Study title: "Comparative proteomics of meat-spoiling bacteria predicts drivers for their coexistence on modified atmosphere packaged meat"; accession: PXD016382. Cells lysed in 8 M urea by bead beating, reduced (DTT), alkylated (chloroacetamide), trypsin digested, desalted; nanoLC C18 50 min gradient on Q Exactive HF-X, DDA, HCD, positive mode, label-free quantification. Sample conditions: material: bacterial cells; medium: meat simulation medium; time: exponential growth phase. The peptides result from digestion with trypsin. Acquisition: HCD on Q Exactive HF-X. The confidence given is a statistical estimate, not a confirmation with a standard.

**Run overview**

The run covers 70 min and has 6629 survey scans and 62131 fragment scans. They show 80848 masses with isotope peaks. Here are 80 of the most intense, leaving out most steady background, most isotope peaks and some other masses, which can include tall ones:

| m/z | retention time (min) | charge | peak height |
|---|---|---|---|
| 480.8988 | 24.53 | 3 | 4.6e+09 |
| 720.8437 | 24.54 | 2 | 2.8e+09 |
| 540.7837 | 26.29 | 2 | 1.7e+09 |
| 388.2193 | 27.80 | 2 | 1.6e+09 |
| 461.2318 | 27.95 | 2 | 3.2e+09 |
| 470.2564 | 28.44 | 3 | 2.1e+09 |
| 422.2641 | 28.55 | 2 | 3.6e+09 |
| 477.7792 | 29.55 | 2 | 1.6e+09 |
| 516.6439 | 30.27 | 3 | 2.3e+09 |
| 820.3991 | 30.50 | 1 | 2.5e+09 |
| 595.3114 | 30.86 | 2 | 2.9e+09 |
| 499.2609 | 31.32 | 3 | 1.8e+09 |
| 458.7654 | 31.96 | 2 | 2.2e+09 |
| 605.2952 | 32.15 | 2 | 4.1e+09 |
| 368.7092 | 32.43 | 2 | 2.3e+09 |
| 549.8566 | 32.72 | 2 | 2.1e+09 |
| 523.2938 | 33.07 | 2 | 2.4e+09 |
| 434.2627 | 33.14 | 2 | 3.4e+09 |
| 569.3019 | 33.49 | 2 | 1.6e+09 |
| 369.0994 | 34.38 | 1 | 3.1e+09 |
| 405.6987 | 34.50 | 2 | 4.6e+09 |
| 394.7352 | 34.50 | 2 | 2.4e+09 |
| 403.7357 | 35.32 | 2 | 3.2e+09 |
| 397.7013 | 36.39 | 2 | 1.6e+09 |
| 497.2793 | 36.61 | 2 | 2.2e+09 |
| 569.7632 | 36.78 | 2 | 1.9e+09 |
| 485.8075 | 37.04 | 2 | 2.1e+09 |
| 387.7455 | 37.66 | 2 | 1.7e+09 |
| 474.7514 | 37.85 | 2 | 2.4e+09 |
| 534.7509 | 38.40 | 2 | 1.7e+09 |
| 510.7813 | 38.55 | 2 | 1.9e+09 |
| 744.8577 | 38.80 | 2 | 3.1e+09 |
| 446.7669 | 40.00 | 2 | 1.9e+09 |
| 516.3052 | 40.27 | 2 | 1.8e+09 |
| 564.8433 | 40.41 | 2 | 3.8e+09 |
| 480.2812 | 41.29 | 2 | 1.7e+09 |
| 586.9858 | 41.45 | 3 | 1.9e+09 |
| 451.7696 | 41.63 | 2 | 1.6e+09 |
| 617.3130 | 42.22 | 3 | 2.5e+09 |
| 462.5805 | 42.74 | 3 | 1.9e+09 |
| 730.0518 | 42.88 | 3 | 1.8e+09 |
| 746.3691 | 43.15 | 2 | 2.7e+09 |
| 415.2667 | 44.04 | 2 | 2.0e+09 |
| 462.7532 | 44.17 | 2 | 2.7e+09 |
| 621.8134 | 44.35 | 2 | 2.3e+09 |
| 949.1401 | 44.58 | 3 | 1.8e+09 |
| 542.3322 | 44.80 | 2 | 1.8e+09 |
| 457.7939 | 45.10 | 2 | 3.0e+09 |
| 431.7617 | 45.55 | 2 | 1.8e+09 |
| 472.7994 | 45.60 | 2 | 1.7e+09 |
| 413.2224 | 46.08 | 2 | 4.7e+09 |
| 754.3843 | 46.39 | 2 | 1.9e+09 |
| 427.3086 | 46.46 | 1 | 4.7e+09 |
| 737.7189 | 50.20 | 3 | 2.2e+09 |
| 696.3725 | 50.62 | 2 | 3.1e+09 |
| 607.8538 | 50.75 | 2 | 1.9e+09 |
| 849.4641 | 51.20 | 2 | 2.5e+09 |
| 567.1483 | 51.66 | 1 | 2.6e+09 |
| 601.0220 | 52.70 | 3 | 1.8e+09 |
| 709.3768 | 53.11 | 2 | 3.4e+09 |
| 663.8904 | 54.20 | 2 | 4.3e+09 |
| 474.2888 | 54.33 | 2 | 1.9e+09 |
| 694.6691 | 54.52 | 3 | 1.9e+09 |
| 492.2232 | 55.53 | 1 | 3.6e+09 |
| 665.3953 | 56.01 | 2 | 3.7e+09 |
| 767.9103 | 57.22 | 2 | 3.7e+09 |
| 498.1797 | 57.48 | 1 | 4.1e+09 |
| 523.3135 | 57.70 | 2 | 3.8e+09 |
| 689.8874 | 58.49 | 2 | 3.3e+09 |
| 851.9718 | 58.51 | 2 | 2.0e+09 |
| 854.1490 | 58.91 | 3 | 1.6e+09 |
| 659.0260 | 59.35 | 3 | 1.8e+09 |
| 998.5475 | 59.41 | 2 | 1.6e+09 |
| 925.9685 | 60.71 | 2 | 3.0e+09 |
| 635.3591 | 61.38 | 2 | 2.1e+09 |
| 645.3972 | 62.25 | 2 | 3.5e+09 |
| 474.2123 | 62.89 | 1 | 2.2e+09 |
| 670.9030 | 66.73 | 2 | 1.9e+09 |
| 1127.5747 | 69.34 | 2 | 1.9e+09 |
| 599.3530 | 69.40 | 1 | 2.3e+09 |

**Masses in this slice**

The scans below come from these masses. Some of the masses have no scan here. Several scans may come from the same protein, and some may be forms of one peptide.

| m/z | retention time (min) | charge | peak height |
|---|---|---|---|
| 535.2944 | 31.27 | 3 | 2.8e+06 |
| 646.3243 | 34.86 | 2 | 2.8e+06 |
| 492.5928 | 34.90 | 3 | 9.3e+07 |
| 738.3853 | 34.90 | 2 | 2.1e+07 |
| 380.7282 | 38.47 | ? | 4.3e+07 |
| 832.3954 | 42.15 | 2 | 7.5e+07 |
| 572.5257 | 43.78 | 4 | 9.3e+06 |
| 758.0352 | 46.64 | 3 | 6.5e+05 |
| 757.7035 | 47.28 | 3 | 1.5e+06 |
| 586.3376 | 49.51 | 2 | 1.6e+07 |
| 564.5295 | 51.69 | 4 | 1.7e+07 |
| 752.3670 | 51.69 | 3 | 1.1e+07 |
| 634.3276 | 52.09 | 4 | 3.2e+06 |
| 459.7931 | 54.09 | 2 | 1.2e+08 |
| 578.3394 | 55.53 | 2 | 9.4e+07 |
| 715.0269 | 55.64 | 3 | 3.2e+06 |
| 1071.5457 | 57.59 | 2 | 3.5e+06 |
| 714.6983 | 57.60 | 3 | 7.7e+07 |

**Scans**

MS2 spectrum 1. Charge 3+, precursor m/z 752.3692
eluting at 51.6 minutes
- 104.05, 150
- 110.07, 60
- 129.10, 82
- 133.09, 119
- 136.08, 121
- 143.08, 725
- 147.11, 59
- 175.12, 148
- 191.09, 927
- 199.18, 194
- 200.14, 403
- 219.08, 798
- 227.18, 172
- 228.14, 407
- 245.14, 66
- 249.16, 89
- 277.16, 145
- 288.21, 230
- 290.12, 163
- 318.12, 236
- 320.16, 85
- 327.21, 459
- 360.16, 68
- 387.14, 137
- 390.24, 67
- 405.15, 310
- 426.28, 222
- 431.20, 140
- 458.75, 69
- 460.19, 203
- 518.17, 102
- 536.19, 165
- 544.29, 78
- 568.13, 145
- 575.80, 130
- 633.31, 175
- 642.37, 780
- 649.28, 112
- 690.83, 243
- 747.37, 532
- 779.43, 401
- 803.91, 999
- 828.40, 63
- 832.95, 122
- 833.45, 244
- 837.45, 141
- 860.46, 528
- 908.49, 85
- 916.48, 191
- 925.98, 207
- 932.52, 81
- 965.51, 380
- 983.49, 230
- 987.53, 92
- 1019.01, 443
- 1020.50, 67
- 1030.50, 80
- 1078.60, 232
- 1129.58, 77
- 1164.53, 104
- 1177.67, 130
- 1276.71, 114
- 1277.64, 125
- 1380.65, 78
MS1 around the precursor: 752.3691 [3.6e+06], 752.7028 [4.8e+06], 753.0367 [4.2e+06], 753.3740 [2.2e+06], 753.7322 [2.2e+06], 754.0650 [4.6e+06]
Peptide call: SMADMIIIDDYAHHPQEIR
Confidence: high
Not ruled out: none close
What each peak is:
y1 175.12
y2 288.21
y5 642.37
y6 779.43
y7 916.48
y7++ 458.75
y8 987.53
y9++ 575.80
y10++ 633.31
y11 1380.65
y11++ 690.83
y12++ 747.37
y13++ 803.91
y14++ 860.46
y15++ 925.98
y16++ 983.49
y17++ 1019.01
b2 219.08
b3 290.12
b4 405.15
b5 536.19
b6 649.28
b4-H2O 387.14
a2 191.09
II-CO internal 199.18
II internal 227.18
MI internal 245.14
MAD internal 318.12
DMI internal 360.16
ADMI internal 431.20
imm(M) 104.05
imm(H) 110.07
imm(Y) 136.08
Likely interfering peptide: NIVVIGAGYAGVAATK (2+), giving y1 147.11, b2 228.14, b3 327.21, y4 390.24, b4 426.28, y9 837.45, y10 908.49, y11 965.51, y12 1078.60, y13 1177.67

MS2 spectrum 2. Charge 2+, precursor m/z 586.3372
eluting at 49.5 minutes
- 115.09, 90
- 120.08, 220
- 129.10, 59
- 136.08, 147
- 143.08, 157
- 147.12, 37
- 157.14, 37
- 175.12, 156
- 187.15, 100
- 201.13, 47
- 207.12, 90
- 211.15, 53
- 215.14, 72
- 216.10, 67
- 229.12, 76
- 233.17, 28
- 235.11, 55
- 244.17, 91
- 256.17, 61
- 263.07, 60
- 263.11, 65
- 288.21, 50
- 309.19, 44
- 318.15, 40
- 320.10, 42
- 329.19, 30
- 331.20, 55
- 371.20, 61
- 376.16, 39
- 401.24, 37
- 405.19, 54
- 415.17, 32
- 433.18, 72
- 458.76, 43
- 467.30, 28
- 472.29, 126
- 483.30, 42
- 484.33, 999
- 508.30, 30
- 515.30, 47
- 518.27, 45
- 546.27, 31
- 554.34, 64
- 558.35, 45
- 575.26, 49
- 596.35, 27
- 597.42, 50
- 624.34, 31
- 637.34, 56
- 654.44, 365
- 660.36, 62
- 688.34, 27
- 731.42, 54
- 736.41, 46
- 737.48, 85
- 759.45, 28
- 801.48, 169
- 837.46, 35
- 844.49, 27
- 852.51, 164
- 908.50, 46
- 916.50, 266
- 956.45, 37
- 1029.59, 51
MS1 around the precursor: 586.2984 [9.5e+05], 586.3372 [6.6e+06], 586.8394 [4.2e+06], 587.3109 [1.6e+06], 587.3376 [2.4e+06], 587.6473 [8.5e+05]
Peptide call: AALDM(ox)GIPVIR
Confidence: high
Not ruled out: none close
What each peak is:
y1 175.12
y2 288.21
y4 484.33
y5 597.42
y6 654.44
y7 801.48
y7++ 401.24
y8 916.50
y8++ 458.76
y9 1029.59
y9++ 515.30
b2 143.08
b3 256.17
b4 371.20
b6 575.26
b7 688.34
y4-NH3 467.30
y8-CH4SO 852.51
y9-CH4SO++ 483.30
b7-CH4SO 624.34
a2 115.09
prec-CH4SO++ 554.34
LD-CO internal 201.13
IP internal 211.15
LD internal 229.12
DM(ox) internal 263.07
M(ox)GI internal 318.15
DM(ox)G internal 320.10
LDM(ox) internal 376.16
LDM(ox)G internal 433.18

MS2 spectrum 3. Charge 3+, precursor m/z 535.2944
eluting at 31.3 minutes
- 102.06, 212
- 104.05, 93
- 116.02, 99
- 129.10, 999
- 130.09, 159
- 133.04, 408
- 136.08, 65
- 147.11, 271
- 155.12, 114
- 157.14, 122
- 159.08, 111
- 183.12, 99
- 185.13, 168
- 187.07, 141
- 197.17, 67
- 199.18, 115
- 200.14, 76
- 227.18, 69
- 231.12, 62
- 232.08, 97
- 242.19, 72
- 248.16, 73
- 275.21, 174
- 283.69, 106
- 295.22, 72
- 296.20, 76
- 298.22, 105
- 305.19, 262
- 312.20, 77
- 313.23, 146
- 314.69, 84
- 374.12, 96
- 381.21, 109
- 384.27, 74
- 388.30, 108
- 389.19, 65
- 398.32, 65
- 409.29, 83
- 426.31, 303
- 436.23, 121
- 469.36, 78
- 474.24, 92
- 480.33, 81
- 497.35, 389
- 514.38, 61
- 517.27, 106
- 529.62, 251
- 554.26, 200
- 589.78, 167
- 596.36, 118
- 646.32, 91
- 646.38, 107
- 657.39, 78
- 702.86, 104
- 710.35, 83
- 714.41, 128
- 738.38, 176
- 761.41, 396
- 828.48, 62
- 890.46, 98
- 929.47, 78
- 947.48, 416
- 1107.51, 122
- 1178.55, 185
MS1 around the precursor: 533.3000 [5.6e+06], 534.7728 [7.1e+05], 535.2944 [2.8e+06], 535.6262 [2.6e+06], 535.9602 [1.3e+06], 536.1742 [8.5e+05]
Peptide call: KAIIAC(cam)GEDEELKK
Confidence: fairly high
Not ruled out: none close
What each peak is:
y1 147.11
y2 275.21
y3 388.30
y5 646.38
y6 761.41
y6++ 381.21
y7 890.46
y8 947.48
y8++ 474.24
y9 1107.51
y9++ 554.26
y10 1178.55
y10++ 589.78
y11++ 646.32
y12++ 702.86
y13++ 738.38
b2 200.14
b3 313.23
b4 426.31
b5 497.35
b6 657.39
b7 714.41
y1-H2O 129.10
y1-NH3 130.09
y5-H2O++ 314.69
y8-H2O 929.47
b2-NH3 183.12
b3-H2O 295.22
b3-NH3 296.20
b4-NH3 409.29
b5-NH3 480.33
a4 398.32
a5 469.36
prec-NH3+++ 529.62
AI-CO internal 157.14
GE-CO internal 159.08
AI internal 185.13
GE internal 187.07
II-CO internal 199.18
II internal 227.18
AC(cam) internal 232.08
LK internal 242.19
AII internal 298.22
EDE internal 374.12
imm(E) 102.06
imm(C(cam)) 133.04

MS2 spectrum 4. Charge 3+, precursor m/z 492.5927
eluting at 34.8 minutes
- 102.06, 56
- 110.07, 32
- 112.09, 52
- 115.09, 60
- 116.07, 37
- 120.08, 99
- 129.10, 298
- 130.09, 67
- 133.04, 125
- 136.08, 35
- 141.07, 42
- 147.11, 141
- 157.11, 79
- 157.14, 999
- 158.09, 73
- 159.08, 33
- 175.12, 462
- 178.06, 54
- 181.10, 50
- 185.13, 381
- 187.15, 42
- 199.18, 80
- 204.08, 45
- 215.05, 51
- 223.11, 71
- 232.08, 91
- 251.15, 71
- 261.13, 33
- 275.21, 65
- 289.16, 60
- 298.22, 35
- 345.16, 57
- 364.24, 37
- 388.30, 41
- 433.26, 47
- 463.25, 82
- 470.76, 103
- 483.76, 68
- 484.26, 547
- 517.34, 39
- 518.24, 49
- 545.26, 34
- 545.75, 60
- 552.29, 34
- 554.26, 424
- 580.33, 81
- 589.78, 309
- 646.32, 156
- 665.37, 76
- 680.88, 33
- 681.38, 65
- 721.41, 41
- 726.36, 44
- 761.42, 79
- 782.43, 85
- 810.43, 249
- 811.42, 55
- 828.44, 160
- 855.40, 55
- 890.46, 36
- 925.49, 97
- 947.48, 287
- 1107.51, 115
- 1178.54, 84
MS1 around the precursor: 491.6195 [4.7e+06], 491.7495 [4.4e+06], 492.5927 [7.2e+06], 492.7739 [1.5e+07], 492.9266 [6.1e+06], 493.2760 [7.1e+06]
Relative to scan 3, the neutral mass is about 128.11 Da lighter. The peaks in common include that scan's y3, y6, y7, y8, y9, y9++, y10 and y10++. Moved by the same mass: that scan's b4 to 298.22 (b3 here).
Peptide call: AIIAC(cam)GEDEELKK
Confidence: high
Not ruled out: none close
What each peak is:
y1 147.11
y2 275.21
y3 388.30
y4 517.34
y6 761.42
y7 890.46
y8 947.48
y9 1107.51
y9++ 554.26
y10 1178.54
y10++ 589.78
b2 185.13
b3 298.22
y1-H2O 129.10
y1-NH3 130.09
y9-H2O++ 545.26
a2 157.14
AC(cam)-CO internal 204.08
AC(cam) internal 232.08
IAC(cam) internal 345.16
imm(E) 102.06
imm(C(cam)) 133.04
Likely interfering peptide: RYIFTER (2+), giving y1 175.12, b3 433.26, b4 580.33, y5 665.37, b5 681.38, b6 810.43, y6 828.44

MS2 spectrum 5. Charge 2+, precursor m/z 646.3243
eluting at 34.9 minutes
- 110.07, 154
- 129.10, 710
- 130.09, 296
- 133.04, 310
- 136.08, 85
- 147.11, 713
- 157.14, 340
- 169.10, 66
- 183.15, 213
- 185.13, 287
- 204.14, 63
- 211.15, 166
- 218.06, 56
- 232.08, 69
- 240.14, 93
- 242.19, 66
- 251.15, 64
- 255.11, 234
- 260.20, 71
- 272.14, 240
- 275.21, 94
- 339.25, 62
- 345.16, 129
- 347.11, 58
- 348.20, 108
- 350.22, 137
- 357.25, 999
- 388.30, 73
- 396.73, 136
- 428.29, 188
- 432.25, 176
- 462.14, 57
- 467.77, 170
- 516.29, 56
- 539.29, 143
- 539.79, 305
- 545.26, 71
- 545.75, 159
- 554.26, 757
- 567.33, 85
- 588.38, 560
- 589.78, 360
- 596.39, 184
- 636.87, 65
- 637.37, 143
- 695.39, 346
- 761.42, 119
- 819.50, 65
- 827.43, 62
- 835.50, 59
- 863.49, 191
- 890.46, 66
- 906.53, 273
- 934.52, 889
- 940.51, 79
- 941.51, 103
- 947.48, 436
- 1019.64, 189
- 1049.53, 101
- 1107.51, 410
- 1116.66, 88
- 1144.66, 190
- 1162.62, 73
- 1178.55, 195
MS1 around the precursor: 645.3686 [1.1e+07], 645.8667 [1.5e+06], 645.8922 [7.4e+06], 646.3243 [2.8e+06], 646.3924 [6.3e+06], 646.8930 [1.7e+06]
Against scan 4, the neutral mass is about 184.12 Da lighter. Shared peaks include scan 4's y3, y6, y7, y8, y9, y9++, y10 and y10++.
Peptide call: IAC(cam)GEDEELKK
Confidence: high
Not ruled out: none close
What each peak is:
y1 147.11
y2 275.21
y3 388.30
y6 761.42
y7 890.46
y8 947.48
y9 1107.51
y9++ 554.26
y10 1178.55
y10++ 589.78
b2 185.13
b3 345.16
y1-H2O 129.10
y1-NH3 130.09
y9-H2O++ 545.26
y9-NH3++ 545.75
a2 157.14
C(cam)GE internal 347.11
C(cam)GED internal 462.14
imm(C(cam)) 133.04

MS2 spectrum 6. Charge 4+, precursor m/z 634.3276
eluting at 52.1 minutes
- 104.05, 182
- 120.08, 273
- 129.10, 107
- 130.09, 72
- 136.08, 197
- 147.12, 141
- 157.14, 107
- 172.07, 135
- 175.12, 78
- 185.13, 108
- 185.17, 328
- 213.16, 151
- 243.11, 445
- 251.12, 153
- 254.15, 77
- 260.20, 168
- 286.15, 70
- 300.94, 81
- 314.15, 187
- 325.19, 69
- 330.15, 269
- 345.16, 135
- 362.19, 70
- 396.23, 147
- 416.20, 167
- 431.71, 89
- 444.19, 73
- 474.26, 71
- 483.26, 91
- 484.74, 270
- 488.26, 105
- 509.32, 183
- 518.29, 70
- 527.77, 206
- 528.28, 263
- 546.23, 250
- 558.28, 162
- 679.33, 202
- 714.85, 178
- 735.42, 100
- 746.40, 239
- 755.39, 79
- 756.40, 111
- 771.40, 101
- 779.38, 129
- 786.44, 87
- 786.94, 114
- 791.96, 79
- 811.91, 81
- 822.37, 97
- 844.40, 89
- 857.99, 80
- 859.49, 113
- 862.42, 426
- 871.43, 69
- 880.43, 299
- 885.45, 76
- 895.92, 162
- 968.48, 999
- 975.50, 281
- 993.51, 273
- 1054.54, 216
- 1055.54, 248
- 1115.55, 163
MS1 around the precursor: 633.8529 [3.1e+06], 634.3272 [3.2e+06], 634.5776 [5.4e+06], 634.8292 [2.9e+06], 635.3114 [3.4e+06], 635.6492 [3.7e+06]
Peptide call: ENIHDGLTIIAGNAFPDTHEEIK
Confidence: high
Not ruled out: none close
What each peak is:
y1 147.12
y2 260.20
y4 518.29
y6 756.40
y7 871.43
y8 968.48
y8++ 484.74
y9 1115.55
y9++ 558.28
y12++ 679.33
y13++ 714.85
y14++ 771.40
b7 779.38
b8 880.43
b9 993.51
y1-H2O 129.10
y1-NH3 130.09
b8-H2O 862.42
b8-H2O++ 431.71
b9-H2O 975.50
b9-H2O++ 488.26
IA-CO internal 157.14
GN internal 172.07
IA internal 185.13
AGN internal 243.11
AGNA internal 314.15
imm(F) 120.08

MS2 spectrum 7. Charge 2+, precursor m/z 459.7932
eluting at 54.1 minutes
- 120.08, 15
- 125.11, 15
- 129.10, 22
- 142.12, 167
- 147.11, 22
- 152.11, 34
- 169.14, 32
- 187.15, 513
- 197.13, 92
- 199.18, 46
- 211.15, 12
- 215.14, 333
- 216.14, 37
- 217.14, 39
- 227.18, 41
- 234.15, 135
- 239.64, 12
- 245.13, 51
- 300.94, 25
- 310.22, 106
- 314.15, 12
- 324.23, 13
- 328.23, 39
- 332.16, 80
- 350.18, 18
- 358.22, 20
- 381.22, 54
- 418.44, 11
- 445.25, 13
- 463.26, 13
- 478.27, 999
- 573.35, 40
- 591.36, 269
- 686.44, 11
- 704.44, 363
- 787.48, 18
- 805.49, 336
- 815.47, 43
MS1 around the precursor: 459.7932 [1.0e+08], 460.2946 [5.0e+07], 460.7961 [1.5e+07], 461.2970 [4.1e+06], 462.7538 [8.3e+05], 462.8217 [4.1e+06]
Peptide call: ITILPFSK
Confidence: high
Not ruled out: none close
What each peak is:
y1 147.11
y2 234.15
y3 381.22
y4 478.27
y4++ 239.64
y5 591.36
y6 704.44
y7 805.49
b2 215.14
b3 328.23
y1-H2O 129.10
y2-H2O 216.14
y5-H2O 573.35
y6-H2O 686.44
y7-H2O 787.48
b2-H2O 197.13
b3-H2O 310.22
a2 187.15
IL-CO internal 199.18
LP internal 211.15
PF-CO internal 217.14
IL internal 227.18
PF internal 245.13
PFS-H2O internal 314.15
ILP internal 324.23
PFS internal 332.16
LPF internal 358.22
LPFS internal 445.25
imm(F) 120.08

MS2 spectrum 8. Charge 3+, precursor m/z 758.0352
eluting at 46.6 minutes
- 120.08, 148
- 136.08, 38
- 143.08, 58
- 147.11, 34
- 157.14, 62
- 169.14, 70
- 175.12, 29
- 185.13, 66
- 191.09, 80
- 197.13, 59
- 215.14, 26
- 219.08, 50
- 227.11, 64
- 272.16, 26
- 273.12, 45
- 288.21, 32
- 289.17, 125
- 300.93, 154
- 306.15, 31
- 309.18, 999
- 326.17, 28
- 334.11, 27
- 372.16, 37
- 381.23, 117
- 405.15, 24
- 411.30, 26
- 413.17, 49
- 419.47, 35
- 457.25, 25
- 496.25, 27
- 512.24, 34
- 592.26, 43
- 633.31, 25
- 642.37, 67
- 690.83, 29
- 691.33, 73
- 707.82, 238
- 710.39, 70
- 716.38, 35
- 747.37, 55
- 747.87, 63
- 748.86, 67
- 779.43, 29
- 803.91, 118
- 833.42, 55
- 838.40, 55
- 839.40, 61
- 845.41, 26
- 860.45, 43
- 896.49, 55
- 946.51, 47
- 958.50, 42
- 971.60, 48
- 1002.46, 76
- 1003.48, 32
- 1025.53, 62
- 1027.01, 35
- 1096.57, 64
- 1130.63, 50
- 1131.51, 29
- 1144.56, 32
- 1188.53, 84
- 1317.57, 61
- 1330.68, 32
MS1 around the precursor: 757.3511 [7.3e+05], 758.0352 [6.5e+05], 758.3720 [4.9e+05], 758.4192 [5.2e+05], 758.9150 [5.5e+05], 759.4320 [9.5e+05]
Peptide call: SMADM(ox)IIIDDYAHHPQEIR via the M+1 peak
Confidence: fairly high
Not ruled out: none close
What each peak is:
y1 175.12
y2 288.21
y5 642.37
y6 779.43
y10++ 633.31
y11++ 690.83
y12++ 747.37
y13++ 803.91
y14++ 860.45
y17++ 1027.01
b2 219.08
b4 405.15
a2 191.09
imm(Y) 136.08
y11++ isotope 691.33
y12++ isotope 747.87

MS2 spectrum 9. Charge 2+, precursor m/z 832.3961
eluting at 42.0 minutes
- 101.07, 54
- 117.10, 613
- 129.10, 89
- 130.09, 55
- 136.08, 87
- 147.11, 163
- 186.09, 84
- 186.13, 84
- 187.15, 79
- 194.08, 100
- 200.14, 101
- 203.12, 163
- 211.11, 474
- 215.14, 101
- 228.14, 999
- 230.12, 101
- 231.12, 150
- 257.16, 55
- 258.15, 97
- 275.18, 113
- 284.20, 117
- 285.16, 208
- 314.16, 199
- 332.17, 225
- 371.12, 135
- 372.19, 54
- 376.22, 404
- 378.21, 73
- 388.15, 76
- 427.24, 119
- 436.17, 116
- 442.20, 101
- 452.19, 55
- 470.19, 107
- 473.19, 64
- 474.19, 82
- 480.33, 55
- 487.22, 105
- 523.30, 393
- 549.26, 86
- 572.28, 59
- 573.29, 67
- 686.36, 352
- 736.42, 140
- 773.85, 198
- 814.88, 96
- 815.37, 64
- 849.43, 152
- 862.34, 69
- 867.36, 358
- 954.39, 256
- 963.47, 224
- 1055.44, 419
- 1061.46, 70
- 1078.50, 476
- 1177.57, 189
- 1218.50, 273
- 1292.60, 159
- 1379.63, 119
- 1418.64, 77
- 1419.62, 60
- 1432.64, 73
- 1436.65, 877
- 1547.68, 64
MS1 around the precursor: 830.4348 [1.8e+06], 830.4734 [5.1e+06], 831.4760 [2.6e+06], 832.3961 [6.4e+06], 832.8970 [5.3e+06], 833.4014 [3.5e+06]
Peptide call: VQGSDVDNYYFTQK
Confidence: high
Not ruled out: none close
What each peak is:
y1 147.11
y2 275.18
y3 376.22
y4 523.30
y5 686.36
y6 849.43
y7 963.47
y8 1078.50
y9 1177.57
y10 1292.60
y11 1379.63
y12 1436.65
b2 228.14
b3 285.16
b4 372.19
b5 487.22
b8 815.37
y1-H2O 129.10
y1-NH3 130.09
y2-NH3 258.15
y12-H2O 1418.64
y12-NH3 1419.62
y13-NH3 1547.68
y13-H2O++ 773.85
b2-NH3 211.11
b5-NH3 470.19
a2 200.14
a3 257.16
QG internal 186.09
TQ internal 230.12
QGSD internal 388.15
imm(Q) 101.07
imm(Y) 136.08

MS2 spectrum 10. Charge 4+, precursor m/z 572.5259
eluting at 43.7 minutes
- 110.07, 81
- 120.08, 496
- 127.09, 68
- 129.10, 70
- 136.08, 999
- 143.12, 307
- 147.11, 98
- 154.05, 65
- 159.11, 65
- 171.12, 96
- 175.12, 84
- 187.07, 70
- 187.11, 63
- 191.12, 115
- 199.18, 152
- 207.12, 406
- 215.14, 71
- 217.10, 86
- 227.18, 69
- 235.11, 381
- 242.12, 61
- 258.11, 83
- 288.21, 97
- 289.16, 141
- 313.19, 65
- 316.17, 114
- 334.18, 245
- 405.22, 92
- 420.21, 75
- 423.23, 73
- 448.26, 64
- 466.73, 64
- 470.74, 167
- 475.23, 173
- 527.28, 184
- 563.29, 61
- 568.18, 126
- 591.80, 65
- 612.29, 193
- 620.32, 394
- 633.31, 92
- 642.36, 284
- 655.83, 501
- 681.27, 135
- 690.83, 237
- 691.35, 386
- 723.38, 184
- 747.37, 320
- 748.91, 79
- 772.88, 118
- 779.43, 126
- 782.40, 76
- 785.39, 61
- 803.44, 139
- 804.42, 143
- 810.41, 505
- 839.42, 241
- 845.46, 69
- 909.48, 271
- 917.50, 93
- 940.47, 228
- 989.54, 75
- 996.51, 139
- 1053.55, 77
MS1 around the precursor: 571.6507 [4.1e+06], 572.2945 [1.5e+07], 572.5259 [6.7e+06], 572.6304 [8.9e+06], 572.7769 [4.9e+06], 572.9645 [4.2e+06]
Against scan 1, this peptide measures about 31.99 Da heavier. Shared peaks include that scan's y1, y2, y5, y6, y10++, y11++ and y12++. Shifted by that mass: scan 1's b5 to 568.18, b6 to 681.27.
Peptide call: SM(ox)ADM(ox)IIIDDYAHHPQEIR
Confidence: high
Not ruled out: none close
What each peak is:
y1 175.12
y2 288.21
y5 642.36
y6 779.43
y10++ 633.31
y11++ 690.83
y12++ 747.37
b5 568.18
b6 681.27
b3-CH4SO 242.12
imm(H) 110.07
imm(Y) 136.08
Likely interfering peptide: GLYAAGELTGGLHGENR (3+), giving b2 171.12, y2 289.16, b3 334.18, b4 405.22, y4 475.23, y5 612.29, y7 782.40, y8 839.42, y9 940.47, y10 1053.55

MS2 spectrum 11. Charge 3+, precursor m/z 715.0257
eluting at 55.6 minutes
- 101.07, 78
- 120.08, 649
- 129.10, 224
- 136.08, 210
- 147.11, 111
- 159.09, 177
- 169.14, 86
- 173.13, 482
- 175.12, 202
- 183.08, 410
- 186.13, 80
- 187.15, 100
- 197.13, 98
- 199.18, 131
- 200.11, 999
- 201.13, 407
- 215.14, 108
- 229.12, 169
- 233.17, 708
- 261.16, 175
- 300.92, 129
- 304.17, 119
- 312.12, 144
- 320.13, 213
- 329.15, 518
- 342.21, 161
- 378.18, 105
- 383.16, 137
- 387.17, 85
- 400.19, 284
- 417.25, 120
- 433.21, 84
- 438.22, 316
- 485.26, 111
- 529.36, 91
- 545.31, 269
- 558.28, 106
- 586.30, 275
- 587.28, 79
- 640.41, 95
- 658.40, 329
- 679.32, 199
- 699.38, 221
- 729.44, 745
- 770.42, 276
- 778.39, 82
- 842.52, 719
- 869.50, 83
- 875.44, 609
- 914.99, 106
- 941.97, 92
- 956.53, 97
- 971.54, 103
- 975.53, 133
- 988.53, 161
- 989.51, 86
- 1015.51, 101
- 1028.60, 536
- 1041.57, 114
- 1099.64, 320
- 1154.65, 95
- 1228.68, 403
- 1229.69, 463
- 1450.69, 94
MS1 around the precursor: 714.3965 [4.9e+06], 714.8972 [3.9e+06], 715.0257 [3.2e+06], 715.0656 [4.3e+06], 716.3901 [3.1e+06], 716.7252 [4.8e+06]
Peptide call: FIGDFLN(deam)DYTSVAITGSHGK
Confidence: fairly high
Not ruled out: none close
What each peak is:
y1 147.11
y5 485.26
y6 586.30
y7 699.38
y8 770.42
y9 869.50
y10 956.53
y14 1450.69
y18++ 941.97
b2 261.16
b4 433.21
y1-H2O 129.10
y2-H2O 186.13
a2 233.17
GDF internal 320.13
imm(F) 120.08
imm(Y) 136.08

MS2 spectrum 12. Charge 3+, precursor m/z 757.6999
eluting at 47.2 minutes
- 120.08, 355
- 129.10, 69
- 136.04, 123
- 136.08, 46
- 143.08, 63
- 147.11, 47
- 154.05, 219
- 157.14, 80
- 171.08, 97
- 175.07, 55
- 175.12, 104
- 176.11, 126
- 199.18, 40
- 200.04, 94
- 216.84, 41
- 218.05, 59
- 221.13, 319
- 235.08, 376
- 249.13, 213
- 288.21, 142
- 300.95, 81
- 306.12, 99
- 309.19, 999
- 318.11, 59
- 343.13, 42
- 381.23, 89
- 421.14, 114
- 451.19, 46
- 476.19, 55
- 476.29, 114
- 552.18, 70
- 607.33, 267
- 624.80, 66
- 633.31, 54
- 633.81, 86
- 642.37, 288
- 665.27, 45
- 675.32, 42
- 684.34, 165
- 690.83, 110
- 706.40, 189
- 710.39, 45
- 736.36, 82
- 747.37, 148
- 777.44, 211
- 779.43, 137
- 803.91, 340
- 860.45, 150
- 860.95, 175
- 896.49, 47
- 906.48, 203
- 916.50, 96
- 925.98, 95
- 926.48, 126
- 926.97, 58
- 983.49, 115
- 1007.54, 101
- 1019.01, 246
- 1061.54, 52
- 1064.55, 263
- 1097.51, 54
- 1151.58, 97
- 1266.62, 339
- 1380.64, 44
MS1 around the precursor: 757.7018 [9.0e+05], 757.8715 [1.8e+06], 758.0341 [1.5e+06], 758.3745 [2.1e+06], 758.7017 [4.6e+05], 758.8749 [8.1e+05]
Relative to scan 10, the neutral mass is about 16.00 Da lighter. The peaks in common include scan 10's y1, y2, y5, y6, y10++, y11++ and y12++. Moved by the same mass: scan 10's b5 to 552.18, b6 to 665.27.
Peptide call: SM(ox)ADMIIIDDYAHHPQEIR
Confidence: high
Not ruled out: none close
What each peak is:
y1 175.12
y2 288.21
y5 642.37
y6 779.43
y10++ 633.31
y11 1380.64
y11++ 690.83
y12++ 747.37
y13++ 803.91
y14++ 860.45
y15++ 925.98
y16++ 983.49
y17++ 1019.01
b2 235.08
b3 306.12
b4 421.14
b5 552.18
b6 665.27
y10-NH3++ 624.80
b2-CH4SO 171.08
prec-CH4SO+++ 736.36
ADM internal 318.11
imm(Y) 136.08
y14++ isotope 860.95
y15++ isotope 926.48

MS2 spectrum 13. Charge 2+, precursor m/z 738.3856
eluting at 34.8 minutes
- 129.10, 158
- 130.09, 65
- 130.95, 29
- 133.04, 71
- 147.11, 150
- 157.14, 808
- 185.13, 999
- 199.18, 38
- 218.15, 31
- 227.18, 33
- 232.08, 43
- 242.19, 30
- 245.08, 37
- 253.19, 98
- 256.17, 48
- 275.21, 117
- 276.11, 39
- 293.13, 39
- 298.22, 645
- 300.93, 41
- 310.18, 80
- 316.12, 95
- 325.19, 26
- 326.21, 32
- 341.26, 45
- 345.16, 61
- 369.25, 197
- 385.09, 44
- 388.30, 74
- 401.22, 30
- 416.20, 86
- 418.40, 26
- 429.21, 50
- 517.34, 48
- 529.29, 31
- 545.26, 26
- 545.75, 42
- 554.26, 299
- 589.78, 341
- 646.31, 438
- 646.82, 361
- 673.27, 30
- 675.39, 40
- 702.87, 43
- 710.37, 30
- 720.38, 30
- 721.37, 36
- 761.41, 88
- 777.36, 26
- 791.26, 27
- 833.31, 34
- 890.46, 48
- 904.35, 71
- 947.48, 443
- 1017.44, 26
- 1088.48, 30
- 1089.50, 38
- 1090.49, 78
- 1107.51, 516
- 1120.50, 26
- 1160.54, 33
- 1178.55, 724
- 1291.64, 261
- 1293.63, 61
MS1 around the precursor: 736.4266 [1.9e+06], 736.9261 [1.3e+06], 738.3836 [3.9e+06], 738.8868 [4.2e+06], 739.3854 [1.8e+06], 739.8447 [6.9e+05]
Same neutral mass as scan 4, in a different charge state and at about the same time. Shared peaks include scan 4's y4, y6, y7, y8, y9, y9++, y10 and y10++.
Peptide call: AIIAC(cam)GEDEELKK
Confidence: high
Not ruled out: none close
What each peak is:
y1 147.11
y2 275.21
y3 388.30
y4 517.34
y6 761.41
y7 890.46
y8 947.48
y9 1107.51
y9++ 554.26
y10 1178.55
y10++ 589.78
y11 1291.64
y12++ 702.87
b2 185.13
b3 298.22
b4 369.25
b5 529.29
b10 1088.48
y1-H2O 129.10
y1-NH3 130.09
y9-H2O 1089.50
y9-NH3 1090.49
y9-H2O++ 545.26
y10-H2O 1160.54
a2 157.14
a4 341.26
II-CO internal 199.18
II internal 227.18
AC(cam) internal 232.08
LK internal 242.19
ED internal 245.08
IAC(cam) internal 345.16
imm(C(cam)) 133.04

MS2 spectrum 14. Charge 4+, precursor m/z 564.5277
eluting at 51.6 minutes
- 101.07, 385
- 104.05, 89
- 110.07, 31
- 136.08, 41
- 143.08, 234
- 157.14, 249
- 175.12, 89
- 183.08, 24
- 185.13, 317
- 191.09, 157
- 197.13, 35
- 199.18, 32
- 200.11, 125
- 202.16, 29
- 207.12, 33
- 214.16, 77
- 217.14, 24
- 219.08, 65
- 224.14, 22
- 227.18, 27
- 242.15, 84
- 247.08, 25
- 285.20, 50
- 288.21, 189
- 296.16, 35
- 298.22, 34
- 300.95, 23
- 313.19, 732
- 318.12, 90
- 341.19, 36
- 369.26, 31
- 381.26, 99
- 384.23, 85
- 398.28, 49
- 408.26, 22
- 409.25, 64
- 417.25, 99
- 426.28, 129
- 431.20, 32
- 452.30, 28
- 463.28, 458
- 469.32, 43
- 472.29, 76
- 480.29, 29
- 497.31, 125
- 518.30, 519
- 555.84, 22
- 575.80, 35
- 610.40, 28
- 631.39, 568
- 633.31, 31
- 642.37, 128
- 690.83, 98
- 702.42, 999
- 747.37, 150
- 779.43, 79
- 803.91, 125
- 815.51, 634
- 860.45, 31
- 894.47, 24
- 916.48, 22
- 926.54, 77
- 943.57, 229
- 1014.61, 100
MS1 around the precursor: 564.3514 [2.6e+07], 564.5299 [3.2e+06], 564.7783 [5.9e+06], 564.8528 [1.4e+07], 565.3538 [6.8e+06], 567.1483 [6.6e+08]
The same neutral mass as scan 1, at another charge and at about the same time. The peaks in common include that scan's y6, y7, y9++, y10++, y11++, y12++, y13++ and y14++.
Peptide call: SMADMIIIDDYAHHPQEIR
Confidence: high
Not ruled out: none close
What each peak is:
y1 175.12
y2 288.21
y3 417.25
y5 642.37
y6 779.43
y7 916.48
y9++ 575.80
y10++ 633.31
y11++ 690.83
y12++ 747.37
y13++ 803.91
y14++ 860.45
b2 219.08
a2 191.09
imm(Q) 101.07
imm(M) 104.05
imm(H) 110.07
imm(Y) 136.08
Likely interfering peptide: LAQLAITELR (2+), giving b2 185.13, b3 313.19, b4 426.28, b5 497.31, y4 518.30, b6 610.40, y5 631.39, y6 702.42, y7 815.51, y8 943.57, y9 1014.61

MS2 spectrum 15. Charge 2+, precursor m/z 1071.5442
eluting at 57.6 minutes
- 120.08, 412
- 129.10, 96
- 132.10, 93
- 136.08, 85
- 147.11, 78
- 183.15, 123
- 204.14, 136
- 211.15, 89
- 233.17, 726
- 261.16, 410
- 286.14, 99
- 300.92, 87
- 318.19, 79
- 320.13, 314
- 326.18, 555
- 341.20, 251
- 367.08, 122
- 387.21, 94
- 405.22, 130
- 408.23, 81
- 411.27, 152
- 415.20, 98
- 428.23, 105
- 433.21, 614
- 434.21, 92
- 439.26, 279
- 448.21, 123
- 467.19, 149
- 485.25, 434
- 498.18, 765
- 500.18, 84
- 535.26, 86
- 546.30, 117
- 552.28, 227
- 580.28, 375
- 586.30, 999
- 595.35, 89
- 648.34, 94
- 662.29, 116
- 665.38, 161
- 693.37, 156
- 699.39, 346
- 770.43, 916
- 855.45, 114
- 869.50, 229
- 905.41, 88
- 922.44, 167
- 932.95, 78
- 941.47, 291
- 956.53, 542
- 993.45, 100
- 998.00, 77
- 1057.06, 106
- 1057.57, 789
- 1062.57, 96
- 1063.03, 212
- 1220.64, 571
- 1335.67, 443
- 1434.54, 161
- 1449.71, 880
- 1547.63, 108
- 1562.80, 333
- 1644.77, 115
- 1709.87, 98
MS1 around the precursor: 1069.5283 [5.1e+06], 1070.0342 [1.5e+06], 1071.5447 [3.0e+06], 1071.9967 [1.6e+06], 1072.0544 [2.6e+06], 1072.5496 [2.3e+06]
Against scan 11, the neutral mass is about 0.98 Da lighter. Shared peaks include scan 11's b4, y1, y5, y6, y7, y8, y9 and y10. Moved by the same mass, divided by the ion's charge: that scan's y14 to 1449.71, y18++ to 941.47.
Peptide call: FIGDFLNDYTSVAITGSHGK
Confidence: high
Not ruled out: none close
What each peak is:
y1 147.11
y2 204.14
y3 341.20
y4 428.23
y5 485.25
y6 586.30
y7 699.39
y8 770.43
y9 869.50
y10 956.53
y11 1057.57
y12 1220.64
y13 1335.67
y14 1449.71
y15 1562.80
y16 1709.87
y16++ 855.45
y18++ 941.47
y19++ 998.00
b2 261.16
b3 318.19
b4 433.21
b5 580.28
b6 693.37
b8 922.44
y1-H2O 129.10
y18-NH3++ 932.95
b4-H2O 415.20
b8-NH3 905.41
a2 233.17
a4 405.22
a6 665.38
prec-NH3++ 1063.03
IGD internal 286.14
GDF internal 320.13
imm(F) 120.08
imm(Y) 136.08

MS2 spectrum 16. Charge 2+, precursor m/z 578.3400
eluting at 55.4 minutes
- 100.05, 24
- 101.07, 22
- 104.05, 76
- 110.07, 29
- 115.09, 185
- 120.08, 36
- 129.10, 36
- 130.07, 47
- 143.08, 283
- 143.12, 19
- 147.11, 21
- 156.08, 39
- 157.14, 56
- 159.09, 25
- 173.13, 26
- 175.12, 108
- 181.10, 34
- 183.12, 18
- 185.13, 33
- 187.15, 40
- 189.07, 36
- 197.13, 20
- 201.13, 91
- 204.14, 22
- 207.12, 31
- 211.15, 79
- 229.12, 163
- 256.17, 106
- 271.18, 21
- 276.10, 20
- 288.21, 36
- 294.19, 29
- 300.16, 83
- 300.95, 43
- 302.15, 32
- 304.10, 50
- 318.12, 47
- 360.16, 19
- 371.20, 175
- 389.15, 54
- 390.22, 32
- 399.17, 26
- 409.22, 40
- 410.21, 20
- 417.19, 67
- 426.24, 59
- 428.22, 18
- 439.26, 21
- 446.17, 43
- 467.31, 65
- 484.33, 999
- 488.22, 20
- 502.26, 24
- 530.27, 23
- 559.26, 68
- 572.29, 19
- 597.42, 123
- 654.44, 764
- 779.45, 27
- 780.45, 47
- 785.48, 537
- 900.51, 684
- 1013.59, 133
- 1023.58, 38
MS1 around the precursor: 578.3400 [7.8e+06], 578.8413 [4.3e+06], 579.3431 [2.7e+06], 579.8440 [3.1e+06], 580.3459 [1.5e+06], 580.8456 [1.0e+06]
Relative to scan 2, this peptide measures about 15.99 Da lighter. Shared peaks include that scan's b2, b3, b4, y1, y2, y4, y5 and y6. Moved by the same mass: that scan's b6 to 559.26, y7 to 785.48, y8 to 900.51, y9 to 1013.59.
Peptide call: AALDMGIPVIR
Confidence: high
Not ruled out: none close
What each peak is:
y1 175.12
y2 288.21
y4 484.33
y5 597.42
y6 654.44
y7 785.48
y8 900.51
y9 1013.59
b2 143.08
b3 256.17
b4 371.20
b6 559.26
y2-NH3 271.18
y4-NH3 467.31
a2 115.09
AL-CO internal 157.14
AL internal 185.13
MG internal 189.07
PV internal 197.13
LD-CO internal 201.13
IP internal 211.15
LD internal 229.12
ALD internal 300.16
DMG internal 304.10
LDM internal 360.16
LDMG internal 417.19
imm(M) 104.05

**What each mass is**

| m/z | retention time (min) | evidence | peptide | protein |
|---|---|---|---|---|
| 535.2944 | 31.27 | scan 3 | KAIIAC(cam)GEDEELKK | murC |
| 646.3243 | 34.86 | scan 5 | IAC(cam)GEDEELKK | murC |
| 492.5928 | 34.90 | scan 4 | AIIAC(cam)GEDEELKK | murC |
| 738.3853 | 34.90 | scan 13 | AIIAC(cam)GEDEELKK | murC |
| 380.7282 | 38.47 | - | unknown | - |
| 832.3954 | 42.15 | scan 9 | VQGSDVDNYYFTQK | murC |
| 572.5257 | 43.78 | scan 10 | SM(ox)ADM(ox)IIIDDYAHHPQEIR | murC |
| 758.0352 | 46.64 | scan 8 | SMADM(ox)IIIDDYAHHPQEIR via the M+1 peak | murC |
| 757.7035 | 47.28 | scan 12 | SM(ox)ADMIIIDDYAHHPQEIR | murC |
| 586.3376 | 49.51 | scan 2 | AALDM(ox)GIPVIR | murC |
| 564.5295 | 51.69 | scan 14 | SMADMIIIDDYAHHPQEIR | murC |
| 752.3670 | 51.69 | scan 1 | SMADMIIIDDYAHHPQEIR | murC |
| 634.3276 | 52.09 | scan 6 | ENIHDGLTIIAGNAFPDTHEEIK | murC |
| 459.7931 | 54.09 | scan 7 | ITILPFSK | murC |
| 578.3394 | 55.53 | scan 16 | AALDMGIPVIR | murC |
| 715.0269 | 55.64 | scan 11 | FIGDFLN(deam)DYTSVAITGSHGK | murC |
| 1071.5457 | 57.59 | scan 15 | FIGDFLNDYTSVAITGSHGK | murC |
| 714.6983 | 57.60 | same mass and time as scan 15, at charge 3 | FIGDFLNDYTSVAITGSHGK | murC |

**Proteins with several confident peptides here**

- Scans 1, 2, 3, 4, 5, 6, 7, 8, 9, 10, 11, 12, 13, 14, 15 and 16: 9 peptides of UDP-N-acetylmuramate--L-alanine ligase (murC, A0AAW9K8G0). These scans cover residues 31-44, 51-92, 96-115, 201-214 and 306-324 of its 443 residues.